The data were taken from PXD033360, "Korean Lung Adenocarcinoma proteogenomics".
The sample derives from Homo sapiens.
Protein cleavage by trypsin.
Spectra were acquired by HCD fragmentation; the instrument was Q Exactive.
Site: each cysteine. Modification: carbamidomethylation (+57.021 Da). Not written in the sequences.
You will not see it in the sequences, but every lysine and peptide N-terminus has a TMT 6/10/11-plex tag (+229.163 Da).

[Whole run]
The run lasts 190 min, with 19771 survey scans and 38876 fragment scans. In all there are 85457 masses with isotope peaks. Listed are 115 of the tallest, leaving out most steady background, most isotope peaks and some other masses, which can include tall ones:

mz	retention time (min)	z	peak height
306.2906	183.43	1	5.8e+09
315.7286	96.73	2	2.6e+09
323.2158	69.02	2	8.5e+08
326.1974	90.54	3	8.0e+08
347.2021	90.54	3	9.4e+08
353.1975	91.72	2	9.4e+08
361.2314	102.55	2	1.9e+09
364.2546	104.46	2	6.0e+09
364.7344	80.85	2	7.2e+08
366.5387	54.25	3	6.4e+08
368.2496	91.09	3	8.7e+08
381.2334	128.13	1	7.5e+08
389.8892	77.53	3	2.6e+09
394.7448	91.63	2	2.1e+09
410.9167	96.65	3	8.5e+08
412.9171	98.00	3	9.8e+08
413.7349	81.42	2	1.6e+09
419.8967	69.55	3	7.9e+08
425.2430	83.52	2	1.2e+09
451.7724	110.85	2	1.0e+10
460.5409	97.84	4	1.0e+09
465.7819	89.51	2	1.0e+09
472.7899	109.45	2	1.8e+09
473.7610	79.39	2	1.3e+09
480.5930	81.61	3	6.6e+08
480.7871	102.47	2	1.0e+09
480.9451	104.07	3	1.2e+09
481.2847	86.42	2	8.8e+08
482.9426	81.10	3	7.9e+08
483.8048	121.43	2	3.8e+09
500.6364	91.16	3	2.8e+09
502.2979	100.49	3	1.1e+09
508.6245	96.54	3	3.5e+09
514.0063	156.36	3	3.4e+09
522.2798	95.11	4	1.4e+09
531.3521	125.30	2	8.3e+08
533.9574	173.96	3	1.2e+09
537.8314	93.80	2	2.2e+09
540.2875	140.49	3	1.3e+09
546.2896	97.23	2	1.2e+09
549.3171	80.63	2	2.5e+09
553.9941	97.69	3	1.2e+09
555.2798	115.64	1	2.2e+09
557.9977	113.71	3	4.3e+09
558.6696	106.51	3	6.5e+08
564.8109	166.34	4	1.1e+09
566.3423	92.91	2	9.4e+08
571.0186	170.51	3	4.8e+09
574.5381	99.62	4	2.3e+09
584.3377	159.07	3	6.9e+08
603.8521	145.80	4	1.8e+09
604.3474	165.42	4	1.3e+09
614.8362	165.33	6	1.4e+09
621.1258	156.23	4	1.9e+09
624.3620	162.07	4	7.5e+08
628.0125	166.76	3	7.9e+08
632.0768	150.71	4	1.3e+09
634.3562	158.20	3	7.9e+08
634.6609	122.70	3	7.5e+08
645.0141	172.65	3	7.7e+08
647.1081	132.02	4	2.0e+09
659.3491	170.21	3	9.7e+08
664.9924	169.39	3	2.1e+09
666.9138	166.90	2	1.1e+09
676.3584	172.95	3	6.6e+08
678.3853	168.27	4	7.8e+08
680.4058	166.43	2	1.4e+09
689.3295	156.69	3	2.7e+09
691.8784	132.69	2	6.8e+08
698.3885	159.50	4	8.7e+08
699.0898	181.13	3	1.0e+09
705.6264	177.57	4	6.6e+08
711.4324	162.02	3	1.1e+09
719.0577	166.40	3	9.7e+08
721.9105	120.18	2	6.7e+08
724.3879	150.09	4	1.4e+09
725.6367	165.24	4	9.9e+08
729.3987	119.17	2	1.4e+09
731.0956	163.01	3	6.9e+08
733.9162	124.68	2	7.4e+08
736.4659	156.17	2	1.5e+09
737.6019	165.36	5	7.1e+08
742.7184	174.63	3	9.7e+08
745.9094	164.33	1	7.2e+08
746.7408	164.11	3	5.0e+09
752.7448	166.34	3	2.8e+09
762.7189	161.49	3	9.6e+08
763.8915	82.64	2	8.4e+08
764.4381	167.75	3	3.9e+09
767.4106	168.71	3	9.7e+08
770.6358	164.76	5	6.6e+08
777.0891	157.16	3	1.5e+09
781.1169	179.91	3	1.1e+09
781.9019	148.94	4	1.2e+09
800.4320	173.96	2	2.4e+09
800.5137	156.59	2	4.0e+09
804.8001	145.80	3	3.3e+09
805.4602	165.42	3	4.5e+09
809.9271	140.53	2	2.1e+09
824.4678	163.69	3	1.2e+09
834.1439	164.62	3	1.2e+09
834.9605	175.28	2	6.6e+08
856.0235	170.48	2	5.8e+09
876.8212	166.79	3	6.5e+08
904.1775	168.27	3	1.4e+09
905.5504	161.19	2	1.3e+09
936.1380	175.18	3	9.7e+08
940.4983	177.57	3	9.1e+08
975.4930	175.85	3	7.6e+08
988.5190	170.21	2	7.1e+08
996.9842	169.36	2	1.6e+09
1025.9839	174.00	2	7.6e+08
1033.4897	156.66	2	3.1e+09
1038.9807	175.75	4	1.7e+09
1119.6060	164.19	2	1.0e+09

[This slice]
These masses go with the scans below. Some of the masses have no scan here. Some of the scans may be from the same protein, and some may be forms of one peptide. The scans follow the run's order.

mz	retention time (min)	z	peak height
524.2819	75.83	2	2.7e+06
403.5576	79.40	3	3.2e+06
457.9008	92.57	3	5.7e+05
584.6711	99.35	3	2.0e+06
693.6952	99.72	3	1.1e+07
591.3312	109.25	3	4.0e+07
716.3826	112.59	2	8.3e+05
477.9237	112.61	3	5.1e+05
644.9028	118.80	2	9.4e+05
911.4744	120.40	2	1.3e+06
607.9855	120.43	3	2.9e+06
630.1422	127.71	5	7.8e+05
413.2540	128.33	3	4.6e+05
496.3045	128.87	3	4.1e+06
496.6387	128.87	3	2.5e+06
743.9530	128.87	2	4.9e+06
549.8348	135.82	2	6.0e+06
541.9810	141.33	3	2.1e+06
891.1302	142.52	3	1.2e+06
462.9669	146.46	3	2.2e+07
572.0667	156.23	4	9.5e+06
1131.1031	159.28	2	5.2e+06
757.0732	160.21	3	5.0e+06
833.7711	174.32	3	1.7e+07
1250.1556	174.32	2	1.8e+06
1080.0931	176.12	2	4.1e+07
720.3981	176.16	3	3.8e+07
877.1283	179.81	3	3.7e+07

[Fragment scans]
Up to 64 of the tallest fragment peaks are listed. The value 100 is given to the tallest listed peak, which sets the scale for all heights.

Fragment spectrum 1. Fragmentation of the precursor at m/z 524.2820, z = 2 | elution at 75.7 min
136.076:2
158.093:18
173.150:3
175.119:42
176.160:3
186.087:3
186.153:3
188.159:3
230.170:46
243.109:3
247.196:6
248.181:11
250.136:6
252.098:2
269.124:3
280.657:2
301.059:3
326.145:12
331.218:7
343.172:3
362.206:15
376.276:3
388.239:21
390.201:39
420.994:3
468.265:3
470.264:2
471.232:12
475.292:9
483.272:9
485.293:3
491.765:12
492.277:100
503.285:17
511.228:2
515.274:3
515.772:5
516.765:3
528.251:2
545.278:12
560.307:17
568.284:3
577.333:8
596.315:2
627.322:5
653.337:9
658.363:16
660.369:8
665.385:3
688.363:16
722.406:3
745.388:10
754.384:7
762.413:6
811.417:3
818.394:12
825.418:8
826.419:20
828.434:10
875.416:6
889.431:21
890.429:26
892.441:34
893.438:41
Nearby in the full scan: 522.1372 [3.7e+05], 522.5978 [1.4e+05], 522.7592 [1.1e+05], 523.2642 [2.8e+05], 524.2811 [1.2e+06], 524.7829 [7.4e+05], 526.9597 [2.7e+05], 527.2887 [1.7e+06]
Ions assigned:
ion	m/z
y1-NH3	158.093
y1	175.119
cleaved tag	230.170
internal GQG	243.109
y3-NH3	343.172
a1	362.206
b1	390.201
y4-NH3	471.232
a2	475.292
b2	503.285
prec-H2O++	515.274
prec-NH3++	515.772
y5-NH3	528.251
y5	545.278
b3	560.307
y6	658.363
a4	660.369
b4	688.363
b5	745.388
Leading candidate: CIGQGQR (confidence 98%)

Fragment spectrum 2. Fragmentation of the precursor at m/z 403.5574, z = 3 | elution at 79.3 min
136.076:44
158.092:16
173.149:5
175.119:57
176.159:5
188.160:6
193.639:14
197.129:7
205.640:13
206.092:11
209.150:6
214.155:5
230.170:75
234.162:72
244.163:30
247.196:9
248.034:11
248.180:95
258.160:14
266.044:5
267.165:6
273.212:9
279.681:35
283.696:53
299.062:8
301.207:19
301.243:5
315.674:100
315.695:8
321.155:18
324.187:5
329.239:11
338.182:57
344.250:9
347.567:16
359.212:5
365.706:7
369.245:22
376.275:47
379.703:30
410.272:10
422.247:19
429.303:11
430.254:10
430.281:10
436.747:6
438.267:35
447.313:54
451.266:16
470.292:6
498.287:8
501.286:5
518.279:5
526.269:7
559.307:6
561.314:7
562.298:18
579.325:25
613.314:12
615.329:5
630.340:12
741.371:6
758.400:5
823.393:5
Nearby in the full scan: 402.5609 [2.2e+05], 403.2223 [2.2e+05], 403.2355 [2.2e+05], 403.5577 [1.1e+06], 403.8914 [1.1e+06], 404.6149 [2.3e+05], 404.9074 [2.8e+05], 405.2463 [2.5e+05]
Ions assigned:
ion	m/z
imm(Y)	136.076
y1-NH3	158.092
y1	175.119
b1++	193.639
cleaved tag	230.170
b2++	258.160
b3++	315.674
y2-NH3	321.155
y2	338.182
b4++	379.703
y3	451.266
b2-NH3	498.287
y4-H2O	561.314
y4-NH3	562.298
y4	579.325
b3-NH3	613.314
b3	630.340
b4-NH3	741.371
b4	758.400
y6	823.393
Leading candidate: REDQIYR (confidence 99%)

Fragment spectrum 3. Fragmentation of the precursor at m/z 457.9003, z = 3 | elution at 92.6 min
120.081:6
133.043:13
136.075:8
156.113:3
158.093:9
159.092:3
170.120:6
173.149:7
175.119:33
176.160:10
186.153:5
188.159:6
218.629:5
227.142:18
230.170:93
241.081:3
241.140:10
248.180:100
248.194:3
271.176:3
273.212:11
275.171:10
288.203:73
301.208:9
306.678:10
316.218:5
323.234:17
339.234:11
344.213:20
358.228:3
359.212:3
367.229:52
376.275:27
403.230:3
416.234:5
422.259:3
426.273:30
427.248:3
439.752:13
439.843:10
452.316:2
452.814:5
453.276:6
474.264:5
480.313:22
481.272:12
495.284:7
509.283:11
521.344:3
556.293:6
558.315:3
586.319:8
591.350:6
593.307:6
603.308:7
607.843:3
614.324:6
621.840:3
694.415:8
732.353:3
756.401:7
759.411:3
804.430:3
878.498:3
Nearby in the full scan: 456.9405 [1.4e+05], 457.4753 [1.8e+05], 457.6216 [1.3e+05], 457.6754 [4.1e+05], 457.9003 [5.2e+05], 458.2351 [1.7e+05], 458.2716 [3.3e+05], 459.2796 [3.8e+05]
Ions assigned:
ion	m/z
imm(C(cam))	133.043
y1-NH3	158.093
y1	175.119
cleaved tag	230.170
y2-NH3	271.176
y2	288.203
a1	339.234
b1	367.229
y3	403.230
a2	452.316
y4	474.264
b2	480.313
y5	603.308
y6	732.353
Leading candidate: HLCEEADIR (confidence 99%)

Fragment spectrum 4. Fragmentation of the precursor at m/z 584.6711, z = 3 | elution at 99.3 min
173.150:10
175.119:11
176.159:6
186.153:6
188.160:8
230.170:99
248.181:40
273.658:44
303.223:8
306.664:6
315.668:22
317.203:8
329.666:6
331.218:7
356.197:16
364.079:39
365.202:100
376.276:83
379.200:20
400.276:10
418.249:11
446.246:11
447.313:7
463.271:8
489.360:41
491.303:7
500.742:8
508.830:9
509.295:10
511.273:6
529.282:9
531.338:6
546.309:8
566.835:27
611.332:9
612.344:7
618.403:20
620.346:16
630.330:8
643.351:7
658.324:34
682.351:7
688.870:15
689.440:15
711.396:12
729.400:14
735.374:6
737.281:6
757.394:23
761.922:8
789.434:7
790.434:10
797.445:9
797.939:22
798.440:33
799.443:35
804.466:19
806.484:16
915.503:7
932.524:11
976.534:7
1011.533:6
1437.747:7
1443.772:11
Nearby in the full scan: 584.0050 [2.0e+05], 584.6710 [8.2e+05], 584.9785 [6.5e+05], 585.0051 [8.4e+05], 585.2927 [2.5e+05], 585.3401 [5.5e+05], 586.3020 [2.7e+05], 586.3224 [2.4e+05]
Ions assigned:
ion	m/z
cleaved tag	230.170
a1	303.223
b1	331.218
y1	376.276
b2	418.249
y2	491.303
b3	531.338
b6++	566.835
y3	620.346
b8++	688.870
y8++	711.396
y4	735.374
Leading candidate: TSLKEDEDK (confidence 99%)

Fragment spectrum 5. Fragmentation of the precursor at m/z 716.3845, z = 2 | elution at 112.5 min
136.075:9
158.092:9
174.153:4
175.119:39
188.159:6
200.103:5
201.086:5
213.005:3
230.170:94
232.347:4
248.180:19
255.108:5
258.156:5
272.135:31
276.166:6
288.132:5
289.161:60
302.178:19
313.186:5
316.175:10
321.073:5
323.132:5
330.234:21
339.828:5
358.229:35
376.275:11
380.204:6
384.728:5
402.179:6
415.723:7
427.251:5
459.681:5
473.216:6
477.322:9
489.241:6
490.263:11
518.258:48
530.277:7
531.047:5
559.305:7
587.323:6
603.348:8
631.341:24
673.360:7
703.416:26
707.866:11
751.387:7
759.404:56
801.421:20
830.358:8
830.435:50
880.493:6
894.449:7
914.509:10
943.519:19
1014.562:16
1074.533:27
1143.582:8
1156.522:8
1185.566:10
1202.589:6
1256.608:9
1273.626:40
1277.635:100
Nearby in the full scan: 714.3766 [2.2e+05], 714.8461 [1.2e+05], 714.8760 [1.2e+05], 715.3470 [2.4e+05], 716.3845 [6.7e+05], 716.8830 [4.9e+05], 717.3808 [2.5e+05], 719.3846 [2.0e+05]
Ions assigned:
ion	m/z
y1-NH3	158.092
y1	175.119
internal QA	200.103
internal AE	201.086
cleaved tag	230.170
y2-NH3	272.135
y2	289.161
internal IQA	313.186
a1	330.234
b1	358.229
internal CIQ	402.179
internal CIQA	473.216
y4	489.241
a2	490.263
b2	518.258
a3	603.348
b3	631.341
y6	673.360
prec-NH3++	707.866
b4	759.404
y7	801.421
b5	830.435
y8	914.509
b6	943.519
b7	1014.562
y9	1074.533
Leading candidate: QCIQAIAENR (confidence 99%)

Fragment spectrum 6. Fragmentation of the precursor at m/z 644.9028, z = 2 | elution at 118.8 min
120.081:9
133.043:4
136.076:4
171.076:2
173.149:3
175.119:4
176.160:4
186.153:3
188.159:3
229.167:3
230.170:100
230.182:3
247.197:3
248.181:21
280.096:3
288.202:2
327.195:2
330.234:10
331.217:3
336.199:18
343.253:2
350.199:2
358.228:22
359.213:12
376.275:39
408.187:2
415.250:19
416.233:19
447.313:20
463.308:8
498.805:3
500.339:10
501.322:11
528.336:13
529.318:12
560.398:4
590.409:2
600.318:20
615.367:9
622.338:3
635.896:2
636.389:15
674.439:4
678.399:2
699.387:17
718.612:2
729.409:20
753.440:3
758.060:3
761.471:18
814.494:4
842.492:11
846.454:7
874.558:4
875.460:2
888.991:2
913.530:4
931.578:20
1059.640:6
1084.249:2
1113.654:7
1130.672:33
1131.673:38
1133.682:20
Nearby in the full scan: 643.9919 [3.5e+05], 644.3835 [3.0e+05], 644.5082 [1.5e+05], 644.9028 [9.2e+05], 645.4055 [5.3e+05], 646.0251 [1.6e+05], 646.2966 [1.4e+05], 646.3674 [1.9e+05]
Ions assigned:
ion	m/z
cleaved tag	230.170
a1	330.234
b1	358.228
y1	376.275
b2	415.250
y2	447.313
a3	500.339
b3	528.336
y3	560.398
b4	615.367
prec-H2O++	635.896
prec-NH3++	636.389
y4	674.439
b5	729.409
y5	761.471
a6	814.494
b6	842.492
y6	874.558
b7	913.530
y7	931.578
Leading candidate: QGLSNLAK (confidence 99%)

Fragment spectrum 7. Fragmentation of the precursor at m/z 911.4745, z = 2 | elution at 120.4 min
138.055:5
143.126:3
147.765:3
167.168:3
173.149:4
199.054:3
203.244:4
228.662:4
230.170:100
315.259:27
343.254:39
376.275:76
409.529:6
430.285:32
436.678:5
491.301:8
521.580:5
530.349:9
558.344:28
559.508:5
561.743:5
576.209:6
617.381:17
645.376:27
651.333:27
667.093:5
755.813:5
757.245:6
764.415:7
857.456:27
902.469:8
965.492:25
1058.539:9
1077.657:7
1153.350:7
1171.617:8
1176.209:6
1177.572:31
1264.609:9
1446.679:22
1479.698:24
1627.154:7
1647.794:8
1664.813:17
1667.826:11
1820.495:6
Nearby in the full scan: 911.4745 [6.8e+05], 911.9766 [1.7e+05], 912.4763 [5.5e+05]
Ions assigned:
ion	m/z
cleaved tag	230.170
a1	315.259
b1	343.254
y1	376.275
b2	430.285
y2	491.301
a3	530.349
b3	558.344
a4	617.381
b4	645.376
y3	651.333
y4	764.415
b6	857.456
prec-H2O++	902.469
y6	965.492
b8	1058.539
b9	1171.617
y8	1177.572
y9	1264.609
b11	1446.679
y11	1479.698
Leading candidate: LSQSPDSNLCDK (confidence 99%)

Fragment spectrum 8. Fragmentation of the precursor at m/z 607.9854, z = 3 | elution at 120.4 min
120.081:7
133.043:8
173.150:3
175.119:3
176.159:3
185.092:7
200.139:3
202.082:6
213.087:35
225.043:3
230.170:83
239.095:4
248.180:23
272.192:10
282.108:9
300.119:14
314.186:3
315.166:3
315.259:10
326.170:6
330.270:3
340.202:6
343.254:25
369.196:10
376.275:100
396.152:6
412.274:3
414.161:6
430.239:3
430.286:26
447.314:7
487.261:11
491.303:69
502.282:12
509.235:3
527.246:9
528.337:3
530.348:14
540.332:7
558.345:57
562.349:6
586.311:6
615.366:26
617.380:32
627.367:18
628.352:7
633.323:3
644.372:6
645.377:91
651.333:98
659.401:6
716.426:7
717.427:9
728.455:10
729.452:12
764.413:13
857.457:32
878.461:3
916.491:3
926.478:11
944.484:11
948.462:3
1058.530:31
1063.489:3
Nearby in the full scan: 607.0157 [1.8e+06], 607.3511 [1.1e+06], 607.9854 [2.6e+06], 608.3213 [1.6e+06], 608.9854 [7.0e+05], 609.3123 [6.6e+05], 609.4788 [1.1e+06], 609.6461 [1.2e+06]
The same neutral mass as scan 7, in a different charge state and at about the same time. Recurring here: that scan's b3, b4, b6, b8, y1, y2, y3 and y4.
Ions assigned:
ion	m/z
imm(C(cam))	133.043
internal SP	185.092
internal SN	202.082
internal PD	213.087
cleaved tag	230.170
internal SPD-H2O	282.108
internal SPD	300.119
internal SNL	315.166
a1	315.259
y3++	326.170
b1	343.254
y1	376.275
b2-H2O	412.274
internal PDSN	414.161
b2	430.286
y2	491.303
internal PDSNL	527.246
a3	530.348
b3-H2O	540.332
b3	558.345
a4	617.380
b4-H2O	627.367
b4-NH3	628.352
y3-H2O	633.323
b4	645.377
y3	651.333
y4	764.413
b6	857.457
y5	878.461
a7	916.491
b7-H2O	926.478
b7	944.484
y6-NH3	948.462
b8	1058.530
y7-NH3	1063.489
Leading candidate: LSQSPDSNLCDK (confidence 99%)

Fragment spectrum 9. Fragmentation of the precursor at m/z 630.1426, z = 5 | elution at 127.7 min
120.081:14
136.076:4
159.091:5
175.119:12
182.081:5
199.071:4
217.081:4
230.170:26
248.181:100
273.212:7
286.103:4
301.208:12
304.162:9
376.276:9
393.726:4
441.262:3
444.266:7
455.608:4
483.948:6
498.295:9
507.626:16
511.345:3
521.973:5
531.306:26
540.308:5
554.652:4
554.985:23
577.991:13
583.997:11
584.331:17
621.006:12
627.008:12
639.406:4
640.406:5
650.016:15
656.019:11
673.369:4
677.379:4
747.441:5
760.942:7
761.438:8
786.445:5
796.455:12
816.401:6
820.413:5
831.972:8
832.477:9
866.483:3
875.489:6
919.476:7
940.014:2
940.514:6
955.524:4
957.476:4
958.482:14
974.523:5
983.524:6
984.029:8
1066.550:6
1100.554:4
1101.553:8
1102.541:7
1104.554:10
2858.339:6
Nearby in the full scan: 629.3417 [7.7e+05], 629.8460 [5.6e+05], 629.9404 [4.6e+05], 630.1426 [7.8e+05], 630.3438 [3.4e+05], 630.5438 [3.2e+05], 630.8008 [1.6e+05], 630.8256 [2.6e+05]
Ions assigned: no ion series assigned
Leading candidate: not identified

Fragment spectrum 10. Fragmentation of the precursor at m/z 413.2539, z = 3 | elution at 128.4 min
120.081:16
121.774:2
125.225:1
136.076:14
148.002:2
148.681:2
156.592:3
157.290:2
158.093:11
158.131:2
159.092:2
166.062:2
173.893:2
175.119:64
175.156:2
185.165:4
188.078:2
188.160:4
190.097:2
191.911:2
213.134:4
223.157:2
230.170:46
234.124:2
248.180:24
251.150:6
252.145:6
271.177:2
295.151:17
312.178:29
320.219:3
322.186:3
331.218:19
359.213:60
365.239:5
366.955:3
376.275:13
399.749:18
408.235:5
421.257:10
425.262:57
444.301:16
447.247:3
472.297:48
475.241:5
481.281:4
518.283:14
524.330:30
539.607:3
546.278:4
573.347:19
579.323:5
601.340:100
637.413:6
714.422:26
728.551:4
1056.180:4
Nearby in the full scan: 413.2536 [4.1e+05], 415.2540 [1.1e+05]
Ions assigned:
ion	m/z
y2++	156.592
y1-NH3	158.093
y1	175.119
y3++	213.134
internal IH-CO	223.157
cleaved tag	230.170
internal IH	251.150
y2-NH3	295.151
y2	312.178
a1	331.218
b1	359.213
y3-NH3	408.235
y3	425.262
a2	444.301
b2	472.297
y4	524.330
a3	573.347
b3	601.340
y5	637.413
b4	714.422
Leading candidate: EIELVIHR (confidence 99%)

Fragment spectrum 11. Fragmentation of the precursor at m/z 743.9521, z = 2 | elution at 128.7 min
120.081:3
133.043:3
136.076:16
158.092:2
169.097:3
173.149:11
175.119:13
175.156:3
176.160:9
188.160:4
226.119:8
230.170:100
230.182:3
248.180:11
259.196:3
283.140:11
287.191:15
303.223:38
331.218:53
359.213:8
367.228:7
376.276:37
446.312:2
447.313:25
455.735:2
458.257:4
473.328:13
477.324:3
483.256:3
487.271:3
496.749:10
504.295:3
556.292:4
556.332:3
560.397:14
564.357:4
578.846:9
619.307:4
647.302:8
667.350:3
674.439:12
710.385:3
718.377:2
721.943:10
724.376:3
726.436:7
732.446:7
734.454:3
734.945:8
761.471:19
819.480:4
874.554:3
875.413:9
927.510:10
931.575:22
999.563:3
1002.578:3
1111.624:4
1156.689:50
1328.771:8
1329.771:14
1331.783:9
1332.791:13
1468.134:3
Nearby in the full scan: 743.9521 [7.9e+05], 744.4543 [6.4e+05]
Compared with scan 6, the neutral mass is about 198.10 Da heavier. Recurring here: scan 6's y1, y2, y3, y4, y5, y6 and y7. Shifted by that mass: scan 6's b1 to 556.332 (b3 here), b3 to 726.436 (b5 here), b5 to 927.510 (b7 here), b7 to 1111.624 (b9 here).
Ions assigned:
ion	m/z
internal PQ	226.119
cleaved tag	230.170
internal PQG	283.140
a1	303.223
b1	331.218
y1	376.276
y2	447.313
internal PQGLS	483.256
b3	556.332
y3	560.397
y9++	578.846
y4	674.439
b5	726.436
prec-H2O++	734.945
y5	761.471
y6	874.554
b7	927.510
y7	931.575
b9	1111.624
y9	1156.689
Leading candidate: TPQGLSNLAK (confidence 99%)

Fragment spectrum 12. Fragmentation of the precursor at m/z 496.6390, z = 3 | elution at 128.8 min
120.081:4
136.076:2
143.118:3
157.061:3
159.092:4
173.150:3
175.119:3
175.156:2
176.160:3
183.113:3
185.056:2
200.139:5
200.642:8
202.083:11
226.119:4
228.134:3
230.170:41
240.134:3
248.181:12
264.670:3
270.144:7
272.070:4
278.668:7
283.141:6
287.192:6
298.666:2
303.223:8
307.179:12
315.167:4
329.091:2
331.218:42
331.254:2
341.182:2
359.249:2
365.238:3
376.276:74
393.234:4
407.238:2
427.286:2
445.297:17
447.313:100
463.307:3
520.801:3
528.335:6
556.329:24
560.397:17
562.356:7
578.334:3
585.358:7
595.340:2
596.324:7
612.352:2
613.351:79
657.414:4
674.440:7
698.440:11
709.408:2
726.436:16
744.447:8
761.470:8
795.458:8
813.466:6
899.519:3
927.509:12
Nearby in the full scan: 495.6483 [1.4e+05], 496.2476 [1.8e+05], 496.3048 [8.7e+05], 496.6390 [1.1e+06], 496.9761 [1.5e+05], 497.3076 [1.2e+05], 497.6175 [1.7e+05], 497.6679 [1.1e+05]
Ions assigned:
ion	m/z
internal NL-CO	200.139
internal SN	202.083
internal PQ	226.119
internal NL	228.134
cleaved tag	230.170
internal PQG	283.141
a1	303.223
internal LSN	315.167
b1	331.218
y1-NH3	359.249
y1	376.276
y2	447.313
a3	528.335
b3	556.329
y3	560.397
a4	585.358
b4-H2O	595.340
b4-NH3	596.324
b4	613.351
y4-NH3	657.414
y4	674.440
a5	698.440
b5-NH3	709.408
b5	726.436
y5-NH3	744.447
y5	761.470
b6-H2O	795.458
b6	813.466
a7	899.519
b7	927.509
Leading candidate: TPQGLSNLAK via the M+1 peak (confidence 99%)

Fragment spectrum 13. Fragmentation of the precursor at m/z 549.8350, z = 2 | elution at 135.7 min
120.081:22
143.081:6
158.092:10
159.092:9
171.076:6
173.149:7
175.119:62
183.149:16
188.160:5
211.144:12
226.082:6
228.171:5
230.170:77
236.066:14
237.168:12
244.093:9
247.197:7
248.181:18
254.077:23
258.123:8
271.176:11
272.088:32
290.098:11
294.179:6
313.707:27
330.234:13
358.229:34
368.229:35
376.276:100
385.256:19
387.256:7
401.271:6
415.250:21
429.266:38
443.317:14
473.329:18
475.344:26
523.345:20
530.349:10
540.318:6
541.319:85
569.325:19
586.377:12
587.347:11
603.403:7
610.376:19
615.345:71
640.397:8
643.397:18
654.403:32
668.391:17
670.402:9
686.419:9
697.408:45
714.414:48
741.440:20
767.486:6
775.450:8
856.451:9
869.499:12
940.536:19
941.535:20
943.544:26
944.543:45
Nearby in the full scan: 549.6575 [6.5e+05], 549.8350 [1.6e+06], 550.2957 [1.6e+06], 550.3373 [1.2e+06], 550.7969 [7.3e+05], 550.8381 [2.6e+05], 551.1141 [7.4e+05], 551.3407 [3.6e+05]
Ions assigned:
ion	m/z
y1-NH3	158.092
imm(W)	159.092
y1	175.119
cleaved tag	230.170
y2-NH3	271.176
a1	330.234
b1	358.229
y3-NH3	368.229
y3	385.256
a2	401.271
b2	429.266
prec-NH3++	541.319
a3	587.347
b3	615.345
y5	670.402
a4	686.419
b4	714.414
y6	741.440
Leading candidate: QAWVPLR (confidence 95%)

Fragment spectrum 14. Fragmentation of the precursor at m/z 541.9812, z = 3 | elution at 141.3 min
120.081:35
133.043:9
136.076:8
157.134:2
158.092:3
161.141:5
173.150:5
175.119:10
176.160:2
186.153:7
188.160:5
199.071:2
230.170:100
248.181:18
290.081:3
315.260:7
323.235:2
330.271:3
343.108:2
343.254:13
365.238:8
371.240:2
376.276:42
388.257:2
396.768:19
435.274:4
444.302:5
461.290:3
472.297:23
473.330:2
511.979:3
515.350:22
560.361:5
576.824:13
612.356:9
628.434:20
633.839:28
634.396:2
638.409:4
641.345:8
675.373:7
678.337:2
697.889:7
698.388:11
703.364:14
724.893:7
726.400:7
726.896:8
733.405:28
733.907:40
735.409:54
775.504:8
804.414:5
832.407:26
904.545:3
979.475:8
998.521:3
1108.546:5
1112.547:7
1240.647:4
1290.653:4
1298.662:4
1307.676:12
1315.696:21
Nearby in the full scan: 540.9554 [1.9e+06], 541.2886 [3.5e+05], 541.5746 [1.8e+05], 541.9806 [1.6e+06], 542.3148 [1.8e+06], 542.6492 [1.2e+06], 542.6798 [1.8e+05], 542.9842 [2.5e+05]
Ions assigned:
ion	m/z
imm(F)	120.081
imm(C(cam))	133.043
cleaved tag	230.170
a1	315.260
y3++	323.235
b1	343.254
y1	376.276
y4-NH3++	388.257
y4++	396.768
a2	444.302
y5++	461.290
b2	472.297
y2-NH3	515.350
y7++	576.824
y3-NH3	628.434
y8++	641.345
a4	675.373
b4	703.364
y4-NH3	775.504
a5	804.414
b5	832.407
y5-NH3	904.545
b6	979.475
Leading candidate: LEACEFLRK (confidence 99%)

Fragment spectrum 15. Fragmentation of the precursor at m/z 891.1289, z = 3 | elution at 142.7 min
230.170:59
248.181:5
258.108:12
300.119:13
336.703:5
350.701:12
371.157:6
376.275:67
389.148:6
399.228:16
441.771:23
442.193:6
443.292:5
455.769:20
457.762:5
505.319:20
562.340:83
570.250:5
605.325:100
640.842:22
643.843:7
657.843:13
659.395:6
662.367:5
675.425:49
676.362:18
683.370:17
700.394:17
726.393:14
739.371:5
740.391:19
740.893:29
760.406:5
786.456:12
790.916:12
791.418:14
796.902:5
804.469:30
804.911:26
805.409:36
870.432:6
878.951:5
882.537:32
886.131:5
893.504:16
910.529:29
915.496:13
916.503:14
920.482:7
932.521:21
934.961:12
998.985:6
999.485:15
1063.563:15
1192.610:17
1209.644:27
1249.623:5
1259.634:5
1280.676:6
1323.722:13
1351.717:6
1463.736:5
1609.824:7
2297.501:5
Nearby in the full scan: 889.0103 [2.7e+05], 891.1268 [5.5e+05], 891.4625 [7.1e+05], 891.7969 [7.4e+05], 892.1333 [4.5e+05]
Ions assigned:
ion	m/z
cleaved tag	230.170
internal QE	258.108
internal PSD	300.119
b4++	350.701
internal PSDA	371.157
y1	376.275
internal QEM	389.148
b5++	399.228
internal PSDAA	442.193
b2	443.292
b6++	455.769
y6-H2O++	457.762
y2	505.319
y3	562.340
internal PSDAAQ	570.250
b9++	605.325
b10++	640.842
y4	675.425
b11++	676.362
b4-NH3	683.370
b4	700.394
b12++	740.391
b12++ isotope	740.893
y5-H2O	786.456
y5	804.469
b13++	804.911
b13++ isotope	805.409
b14++	870.432
a6	882.537
b6-NH3	893.504
b6	910.529
y6-NH3	915.496
y6-NH3 isotope	916.503
y6	932.521
b16++	998.985
y7	1063.563
y8	1192.610
b9	1209.644
b10	1280.676
a11	1323.722
b11	1351.717
Leading candidate: GRQEPIPSDAAQEMQELGEK (confidence 99%)

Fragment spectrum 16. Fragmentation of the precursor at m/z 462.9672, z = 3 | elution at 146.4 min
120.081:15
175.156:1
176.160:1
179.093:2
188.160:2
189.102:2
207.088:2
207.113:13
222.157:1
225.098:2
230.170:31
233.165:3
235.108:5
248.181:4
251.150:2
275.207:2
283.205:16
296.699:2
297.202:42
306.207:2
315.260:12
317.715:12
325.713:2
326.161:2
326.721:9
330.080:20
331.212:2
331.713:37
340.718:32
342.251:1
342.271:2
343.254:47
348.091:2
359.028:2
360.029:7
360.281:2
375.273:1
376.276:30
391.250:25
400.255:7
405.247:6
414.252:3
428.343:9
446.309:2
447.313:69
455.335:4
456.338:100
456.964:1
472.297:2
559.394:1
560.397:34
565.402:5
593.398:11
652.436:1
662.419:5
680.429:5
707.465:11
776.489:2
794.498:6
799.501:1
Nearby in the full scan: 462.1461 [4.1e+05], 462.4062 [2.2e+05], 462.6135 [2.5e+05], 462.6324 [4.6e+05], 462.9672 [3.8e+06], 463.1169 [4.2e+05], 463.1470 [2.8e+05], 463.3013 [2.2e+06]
Ions assigned:
ion	m/z
imm(F)	120.081
internal HS-H2O	207.088
internal SF-CO	207.113
internal HS	225.098
cleaved tag	230.170
internal SF	235.108
internal LH	251.150
b3++	297.202
a1	315.260
b4-H2O++	331.713
b4++	340.718
b1	343.254
y1	376.276
b5-H2O++	405.247
b5++	414.252
a2	428.343
y2	447.313
b2	456.338
prec-H2O+++	456.964
y3	560.397
a3	565.402
b3	593.398
a4	652.436
b4-H2O	662.419
b4	680.429
y4	707.465
y5-H2O	776.489
y5	794.498
Leading candidate: LLHSFLAK (confidence 99%)

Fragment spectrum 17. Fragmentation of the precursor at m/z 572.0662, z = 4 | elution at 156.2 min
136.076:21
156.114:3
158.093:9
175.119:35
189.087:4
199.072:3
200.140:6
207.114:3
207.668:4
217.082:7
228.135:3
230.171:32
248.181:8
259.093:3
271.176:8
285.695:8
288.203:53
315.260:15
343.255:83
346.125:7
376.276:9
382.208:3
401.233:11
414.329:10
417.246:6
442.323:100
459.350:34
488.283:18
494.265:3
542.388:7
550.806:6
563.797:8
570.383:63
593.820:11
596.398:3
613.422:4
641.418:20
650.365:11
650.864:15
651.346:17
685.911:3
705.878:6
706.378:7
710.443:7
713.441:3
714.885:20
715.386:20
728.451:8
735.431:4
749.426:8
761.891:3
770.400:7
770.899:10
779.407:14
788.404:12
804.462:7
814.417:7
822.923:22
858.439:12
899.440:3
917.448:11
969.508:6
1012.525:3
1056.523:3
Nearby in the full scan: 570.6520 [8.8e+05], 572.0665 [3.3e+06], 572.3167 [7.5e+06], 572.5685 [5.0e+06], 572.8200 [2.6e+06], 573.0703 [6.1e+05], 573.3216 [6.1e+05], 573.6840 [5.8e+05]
Ions assigned:
ion	m/z
imm(Y)	136.076
y1-NH3	158.093
y1	175.119
internal SE-CO	189.087
internal SE-H2O	199.072
internal VQ-CO	200.140
internal SE	217.082
internal VQ	228.135
cleaved tag	230.171
internal EE	259.093
y2-NH3	271.176
y2	288.203
a1	315.260
b1	343.255
internal SEE	346.125
a2	414.329
y3	417.246
b2	442.323
y4	488.283
a3	542.388
b3	570.383
y9++	593.820
a4	613.422
b4	641.418
y10++	650.365
y10++ isotope	650.864
y5	651.346
y11-H2O++	705.878
y11-H2O++ isotope	706.378
b5-H2O	710.443
y11++	714.885
y11++ isotope	715.386
b5	728.451
b11++	749.426
y6-H2O	770.400
y12-NH3++	770.899
y12++	779.407
y6	788.404
y13++	822.923
y14++	858.439
y7-H2O	899.440
y7	917.448
b7-NH3	969.508
y8-NH3	1056.523
Leading candidate: LVQASEELLREHYAELR (confidence 99%)

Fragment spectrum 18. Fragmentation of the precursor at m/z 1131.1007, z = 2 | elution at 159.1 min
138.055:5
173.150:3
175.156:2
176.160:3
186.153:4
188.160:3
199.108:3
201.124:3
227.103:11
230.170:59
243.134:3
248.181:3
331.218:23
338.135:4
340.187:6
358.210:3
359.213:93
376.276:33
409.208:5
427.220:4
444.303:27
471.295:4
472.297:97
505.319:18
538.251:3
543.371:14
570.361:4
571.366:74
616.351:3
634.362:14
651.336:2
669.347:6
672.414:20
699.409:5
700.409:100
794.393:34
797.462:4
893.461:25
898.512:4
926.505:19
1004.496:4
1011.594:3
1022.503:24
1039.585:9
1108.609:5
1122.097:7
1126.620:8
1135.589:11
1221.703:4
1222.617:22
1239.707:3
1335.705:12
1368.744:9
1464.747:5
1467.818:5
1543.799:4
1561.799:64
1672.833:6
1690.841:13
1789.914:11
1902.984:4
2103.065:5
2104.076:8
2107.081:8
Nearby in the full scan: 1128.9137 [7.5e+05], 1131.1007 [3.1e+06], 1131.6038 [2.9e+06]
Ions assigned:
ion	m/z
internal EP-CO	199.108
internal LS	201.124
internal EP	227.103
cleaved tag	230.170
internal EL	243.134
a1	331.218
internal PEL	340.187
b1	359.213
y1	376.276
internal PELS	427.220
a2	444.303
b2	472.297
y2	505.319
a3	543.371
b3	571.366
y3-H2O	616.351
y3	634.362
internal PELSIE	669.347
a4	672.414
b4	700.409
y4	794.393
b5	797.462
y5	893.461
a6	898.512
b6	926.505
y6-H2O	1004.496
a7	1011.594
y6	1022.503
b7	1039.585
b8-H2O	1108.609
prec-H2O++	1122.097
b8	1126.620
y7	1135.589
b9-H2O	1221.703
y8	1222.617
b9	1239.707
y9	1335.705
b10	1368.744
y10	1464.747
b11	1467.818
y11-H2O	1543.799
y11	1561.799
y12-H2O	1672.833
y12	1690.841
y13	1789.914
y14	1902.984
Leading candidate: EIVEPELSIEVCEEK (confidence 99%)

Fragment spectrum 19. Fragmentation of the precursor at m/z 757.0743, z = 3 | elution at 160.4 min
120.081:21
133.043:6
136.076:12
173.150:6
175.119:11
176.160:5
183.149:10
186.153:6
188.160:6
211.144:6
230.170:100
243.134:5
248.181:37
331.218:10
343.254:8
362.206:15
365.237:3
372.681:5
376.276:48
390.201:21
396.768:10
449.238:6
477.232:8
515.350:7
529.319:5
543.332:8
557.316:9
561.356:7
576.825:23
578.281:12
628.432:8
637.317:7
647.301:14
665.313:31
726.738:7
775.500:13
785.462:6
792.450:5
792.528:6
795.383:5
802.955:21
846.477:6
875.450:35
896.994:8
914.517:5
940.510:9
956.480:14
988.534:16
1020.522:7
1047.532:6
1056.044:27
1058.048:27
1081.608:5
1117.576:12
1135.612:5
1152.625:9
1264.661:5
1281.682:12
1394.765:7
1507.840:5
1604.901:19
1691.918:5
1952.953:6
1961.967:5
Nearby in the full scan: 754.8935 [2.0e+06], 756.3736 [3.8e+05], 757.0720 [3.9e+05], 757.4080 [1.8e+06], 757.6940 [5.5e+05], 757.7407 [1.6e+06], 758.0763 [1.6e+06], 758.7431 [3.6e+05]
Relative to scan 14, this peptide measures about 645.28 Da heavier. Shared peaks include scan 14's y1, y4++ and y7++. Shifted by that mass: that scan's b1 to 988.534 (b7 here), b2 to 1117.576 (b8 here).
Ions assigned:
ion	m/z
imm(F)	120.081
imm(C(cam))	133.043
internal PL-CO	183.149
internal PL	211.144
cleaved tag	230.170
internal LE	243.134
a1	362.206
y1	376.276
b1	390.201
y4++	396.768
a2	449.238
b2	477.232
y2-NH3	515.350
y7++	576.825
b3	578.281
y3-NH3	628.432
a4	637.317
b4-H2O	647.301
b4	665.313
y4-NH3	775.500
y4	792.528
y11++	802.955
y12++	846.477
b6	875.450
y13++	896.994
y14++	940.510
b7	988.534
y6	1081.608
b8	1117.576
y7-NH3	1135.612
y8-NH3	1264.661
y8	1281.682
y9	1394.765
y10	1507.840
y11	1604.901
Leading candidate: CSTSPLLEACEFLRK (confidence 99%)

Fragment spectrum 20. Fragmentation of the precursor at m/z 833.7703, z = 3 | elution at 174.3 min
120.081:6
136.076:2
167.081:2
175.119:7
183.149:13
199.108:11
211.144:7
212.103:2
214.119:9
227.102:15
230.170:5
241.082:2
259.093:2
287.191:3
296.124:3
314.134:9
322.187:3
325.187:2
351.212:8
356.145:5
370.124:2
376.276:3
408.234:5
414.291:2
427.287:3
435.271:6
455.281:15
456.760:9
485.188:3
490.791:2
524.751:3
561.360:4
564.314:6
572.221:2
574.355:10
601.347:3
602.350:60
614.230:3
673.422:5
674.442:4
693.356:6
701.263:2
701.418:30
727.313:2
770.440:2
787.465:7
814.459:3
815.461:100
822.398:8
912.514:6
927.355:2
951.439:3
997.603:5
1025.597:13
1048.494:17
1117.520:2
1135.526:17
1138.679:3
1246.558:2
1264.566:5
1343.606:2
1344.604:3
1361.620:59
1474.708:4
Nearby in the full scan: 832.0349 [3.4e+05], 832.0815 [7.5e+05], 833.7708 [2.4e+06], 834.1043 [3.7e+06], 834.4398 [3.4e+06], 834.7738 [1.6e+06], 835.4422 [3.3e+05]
Ions assigned:
ion	m/z
imm(F)	120.081
y1	175.119
internal PL-CO	183.149
internal PE-CO	199.108
internal PL	211.144
internal NP	212.103
internal VN	214.119
internal PE	227.102
cleaved tag	230.170
internal EE-H2O	241.082
internal EE	259.093
b1	287.191
internal PES-H2O	296.124
internal PES	314.134
y2	322.187
internal NPL	325.187
internal PEE	356.145
a3	427.287
y3	435.271
b3	455.281
internal PEEE	485.188
y8++	524.751
y4	564.314
a4	574.355
b4	602.350
internal PEEEE	614.230
a5	673.422
y5	693.356
b5	701.418
internal PEEEEL	727.313
a6	787.465
b6	815.461
y6	822.398
b7	912.514
y7	951.439
a8	997.603
b8	1025.597
y8	1048.494
y9-H2O	1117.520
y9	1135.526
b9	1138.679
y10-H2O	1246.558
y10	1264.566
y11-H2O	1343.606
y11-NH3	1344.604
y11	1361.620
y12	1474.708
Leading candidate: GPAFVNPLIPESPEEEELFR (confidence 99%)

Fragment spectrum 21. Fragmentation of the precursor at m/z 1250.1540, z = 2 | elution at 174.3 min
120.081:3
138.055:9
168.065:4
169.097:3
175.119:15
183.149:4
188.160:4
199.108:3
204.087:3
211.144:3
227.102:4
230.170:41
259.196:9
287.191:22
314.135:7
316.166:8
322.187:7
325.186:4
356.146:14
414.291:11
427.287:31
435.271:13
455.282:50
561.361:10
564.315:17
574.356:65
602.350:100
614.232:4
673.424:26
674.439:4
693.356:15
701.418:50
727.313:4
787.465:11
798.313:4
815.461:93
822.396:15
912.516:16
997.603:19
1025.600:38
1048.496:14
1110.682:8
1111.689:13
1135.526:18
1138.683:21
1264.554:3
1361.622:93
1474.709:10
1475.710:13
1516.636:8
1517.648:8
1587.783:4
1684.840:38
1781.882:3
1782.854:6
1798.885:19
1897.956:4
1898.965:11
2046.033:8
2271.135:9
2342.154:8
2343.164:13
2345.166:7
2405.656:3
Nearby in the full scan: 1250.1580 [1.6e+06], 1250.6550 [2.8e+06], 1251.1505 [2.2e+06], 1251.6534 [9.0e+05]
Same neutral mass as scan 20, in a different charge state and at about the same time. Shared peaks include scan 20's y3, y4, y5, y6, y8, y9, y11 and y12.
Ions assigned:
ion	m/z
imm(F)	120.081
internal PA	169.097
y1	175.119
internal PL-CO	183.149
internal PE-CO	199.108
internal PL	211.144
internal PE	227.102
cleaved tag	230.170
a1	259.196
b1	287.191
internal PES	314.135
internal PAF	316.166
y2	322.187
internal NPL	325.186
internal PEE	356.146
a3	427.287
y3	435.271
b3	455.282
y4	564.315
a4	574.356
b4	602.350
internal PEEEE	614.232
a5	673.424
y5	693.356
b5	701.418
internal PEEEEL	727.313
a6	787.465
b6	815.461
y6	822.396
b7	912.516
a8	997.603
b8	1025.600
y8	1048.496
a9	1110.682
y9	1135.526
b9	1138.683
y11	1361.622
y12	1474.709
y12 isotope	1475.710
y13	1587.783
y14	1684.840
y15	1798.885
y16	1897.956
Leading candidate: GPAFVNPLIPESPEEEELFR (confidence 99%)

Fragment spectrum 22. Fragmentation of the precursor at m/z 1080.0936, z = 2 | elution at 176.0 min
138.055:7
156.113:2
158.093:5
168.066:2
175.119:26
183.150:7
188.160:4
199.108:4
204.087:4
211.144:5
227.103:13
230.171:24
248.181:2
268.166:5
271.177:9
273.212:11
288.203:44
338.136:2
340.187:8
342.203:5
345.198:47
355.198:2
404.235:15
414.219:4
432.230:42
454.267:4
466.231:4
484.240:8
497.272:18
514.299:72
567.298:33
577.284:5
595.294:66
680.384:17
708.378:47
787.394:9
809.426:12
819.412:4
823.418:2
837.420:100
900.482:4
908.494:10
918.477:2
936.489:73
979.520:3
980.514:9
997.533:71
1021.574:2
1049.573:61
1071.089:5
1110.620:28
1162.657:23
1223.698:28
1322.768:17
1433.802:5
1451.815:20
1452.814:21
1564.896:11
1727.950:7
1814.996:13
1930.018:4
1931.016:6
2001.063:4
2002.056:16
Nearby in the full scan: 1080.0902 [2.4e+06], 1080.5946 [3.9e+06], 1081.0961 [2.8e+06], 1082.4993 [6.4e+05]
Ions assigned:
ion	m/z
y1-NH3	158.093
y1	175.119
internal LP-CO	183.150
internal EP-CO	199.108
internal LP	211.144
internal EP	227.103
cleaved tag	230.171
internal PLG	268.166
y2-NH3	271.177
y2	288.203
internal PEL	340.187
internal IEV	342.203
b1	345.198
internal PLGS	355.198
a2	404.235
b2-H2O	414.219
b2	432.230
internal PLGSE	484.240
y4-NH3	497.272
y4	514.299
a3	567.298
b3-H2O	577.284
b3	595.294
a4	680.384
b4	708.378
y7	787.394
a5	809.426
b5-H2O	819.412
b5	837.420
y8	900.482
a6	908.494
b6-H2O	918.477
b6	936.489
y9-H2O	979.520
y9-NH3	980.514
y9	997.533
a7	1021.574
b7	1049.573
prec-H2O++	1071.089
y10	1110.620
b8	1162.657
y11	1223.698
y12	1322.768
y13-H2O	1433.802
y13	1451.815
y13 isotope	1452.814
y14	1564.896
y15	1727.950
y16	1814.996
Leading candidate: DSYIEVLLPLGSEPELR (confidence 99%)

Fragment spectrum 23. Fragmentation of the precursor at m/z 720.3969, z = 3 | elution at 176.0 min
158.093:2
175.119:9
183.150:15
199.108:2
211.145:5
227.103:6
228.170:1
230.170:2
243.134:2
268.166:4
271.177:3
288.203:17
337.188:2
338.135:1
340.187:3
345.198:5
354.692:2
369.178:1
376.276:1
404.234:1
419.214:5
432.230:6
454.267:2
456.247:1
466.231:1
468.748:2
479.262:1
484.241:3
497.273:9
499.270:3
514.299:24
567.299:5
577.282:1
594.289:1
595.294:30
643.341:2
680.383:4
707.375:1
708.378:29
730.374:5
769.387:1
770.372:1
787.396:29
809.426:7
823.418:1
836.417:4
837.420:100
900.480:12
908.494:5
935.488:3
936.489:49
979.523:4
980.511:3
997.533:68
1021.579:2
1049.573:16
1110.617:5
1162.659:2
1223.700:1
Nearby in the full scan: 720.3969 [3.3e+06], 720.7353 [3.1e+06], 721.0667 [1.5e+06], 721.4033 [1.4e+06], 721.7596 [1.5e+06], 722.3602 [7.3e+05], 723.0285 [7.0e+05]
Same neutral mass as scan 22, at another charge and at about the same time. Shared peaks include that scan's y1, y2, y4, y7, y8, y9, y10 and y11.
Ions assigned:
ion	m/z
y1-NH3	158.093
y1	175.119
internal LP-CO	183.150
internal EP-CO	199.108
internal LP	211.145
internal EP	227.103
cleaved tag	230.170
internal IE	243.134
internal PLG	268.166
y2-NH3	271.177
y2	288.203
internal PEL	340.187
b1	345.198
a2	404.234
b2	432.230
internal PLGSE	484.241
y4-NH3	497.273
y9++	499.270
y4	514.299
a3	567.299
b3-H2O	577.282
b3	595.294
y5	643.341
a4	680.383
b4	708.378
y6	730.374
y7-H2O	769.387
y7-NH3	770.372
y7	787.396
a5	809.426
b5	837.420
y8	900.480
a6	908.494
b6	936.489
y9-H2O	979.523
y9-NH3	980.511
y9	997.533
a7	1021.579
b7	1049.573
y10	1110.617
b8	1162.659
y11	1223.700
Leading candidate: DSYIEVLLPLGSEPELR (confidence 99%)

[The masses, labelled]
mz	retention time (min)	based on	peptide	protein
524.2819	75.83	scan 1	CIGQGQR	PTK7
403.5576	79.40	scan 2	REDQIYR	G6PD
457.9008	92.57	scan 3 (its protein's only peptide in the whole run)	HLCEEADIR	NF1 (rests on one peptide)
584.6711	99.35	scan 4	TSLKEDEDK	CKAP5
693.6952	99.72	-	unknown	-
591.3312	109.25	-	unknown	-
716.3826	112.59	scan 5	QCIQAIAENR	LTF
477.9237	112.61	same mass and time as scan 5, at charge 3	QCIQAIAENR	LTF
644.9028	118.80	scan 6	QGLSNLAK	TP53RK
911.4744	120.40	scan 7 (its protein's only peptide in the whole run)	LSQSPDSNLCDK	ARMC8 (rests on one peptide)
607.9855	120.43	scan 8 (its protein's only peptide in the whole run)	LSQSPDSNLCDK	ARMC8 (rests on one peptide)
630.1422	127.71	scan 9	unknown	-
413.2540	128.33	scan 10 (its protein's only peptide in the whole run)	EIELVIHR	CEP131 (rests on one peptide)
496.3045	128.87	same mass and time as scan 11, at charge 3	TPQGLSNLAK	TP53RK
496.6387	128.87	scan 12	TPQGLSNLAK via the M+1 peak	TP53RK
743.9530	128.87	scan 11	TPQGLSNLAK	TP53RK
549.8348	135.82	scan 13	QAWVPLR	PTK7
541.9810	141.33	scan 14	LEACEFLRK	LTF
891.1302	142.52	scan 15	GRQEPIPSDAAQEMQELGEK	FYCO1
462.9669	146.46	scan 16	LLHSFLAK	ACOT9
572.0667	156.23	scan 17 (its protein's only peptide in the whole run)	LVQASEELLREHYAELR	NME3 (rests on one peptide)
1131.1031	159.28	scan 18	EIVEPELSIEVCEEK	CKAP5
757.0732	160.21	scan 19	CSTSPLLEACEFLRK	LTF
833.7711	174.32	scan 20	GPAFVNPLIPESPEEEELFR	ACOT9
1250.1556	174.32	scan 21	GPAFVNPLIPESPEEEELFR	ACOT9
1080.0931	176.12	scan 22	DSYIEVLLPLGSEPELR	ACOT9
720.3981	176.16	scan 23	DSYIEVLLPLGSEPELR	ACOT9
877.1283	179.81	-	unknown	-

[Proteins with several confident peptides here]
- Scans 1 and 13: 2 peptides of Inactive tyrosine-protein kinase 7 (PTK7, Q13308). These scans cover residues 301-307 and 965-971 of its 1070 residues.
- Scans 4 and 18: 2 peptides of Cytoskeleton-associated protein 5 (CKAP5, Q14008). These scans cover residues 581-595 and 1148-1156 of its 2032 residues.
- Scans 5, 14 and 19: 3 peptides of Lactotransferrin (LTF, P02788). These scans cover residues 63-72 and 696-710 of its 710 residues.
- Scans 6, 11 and 12: 2 peptides of EKC/KEOPS complex subunit TP53RK (TP53RK, Q96S44). These scans cover residues 135-144 of its 253 residues.
- Scans 16, 20, 21, 22 and 23: 3 peptides of Acyl-coenzyme A thioesterase 9, mitochondrial (ACOT9, Q9Y305). These scans cover residues 66-73, 85-101 and 212-231 of its 439 residues.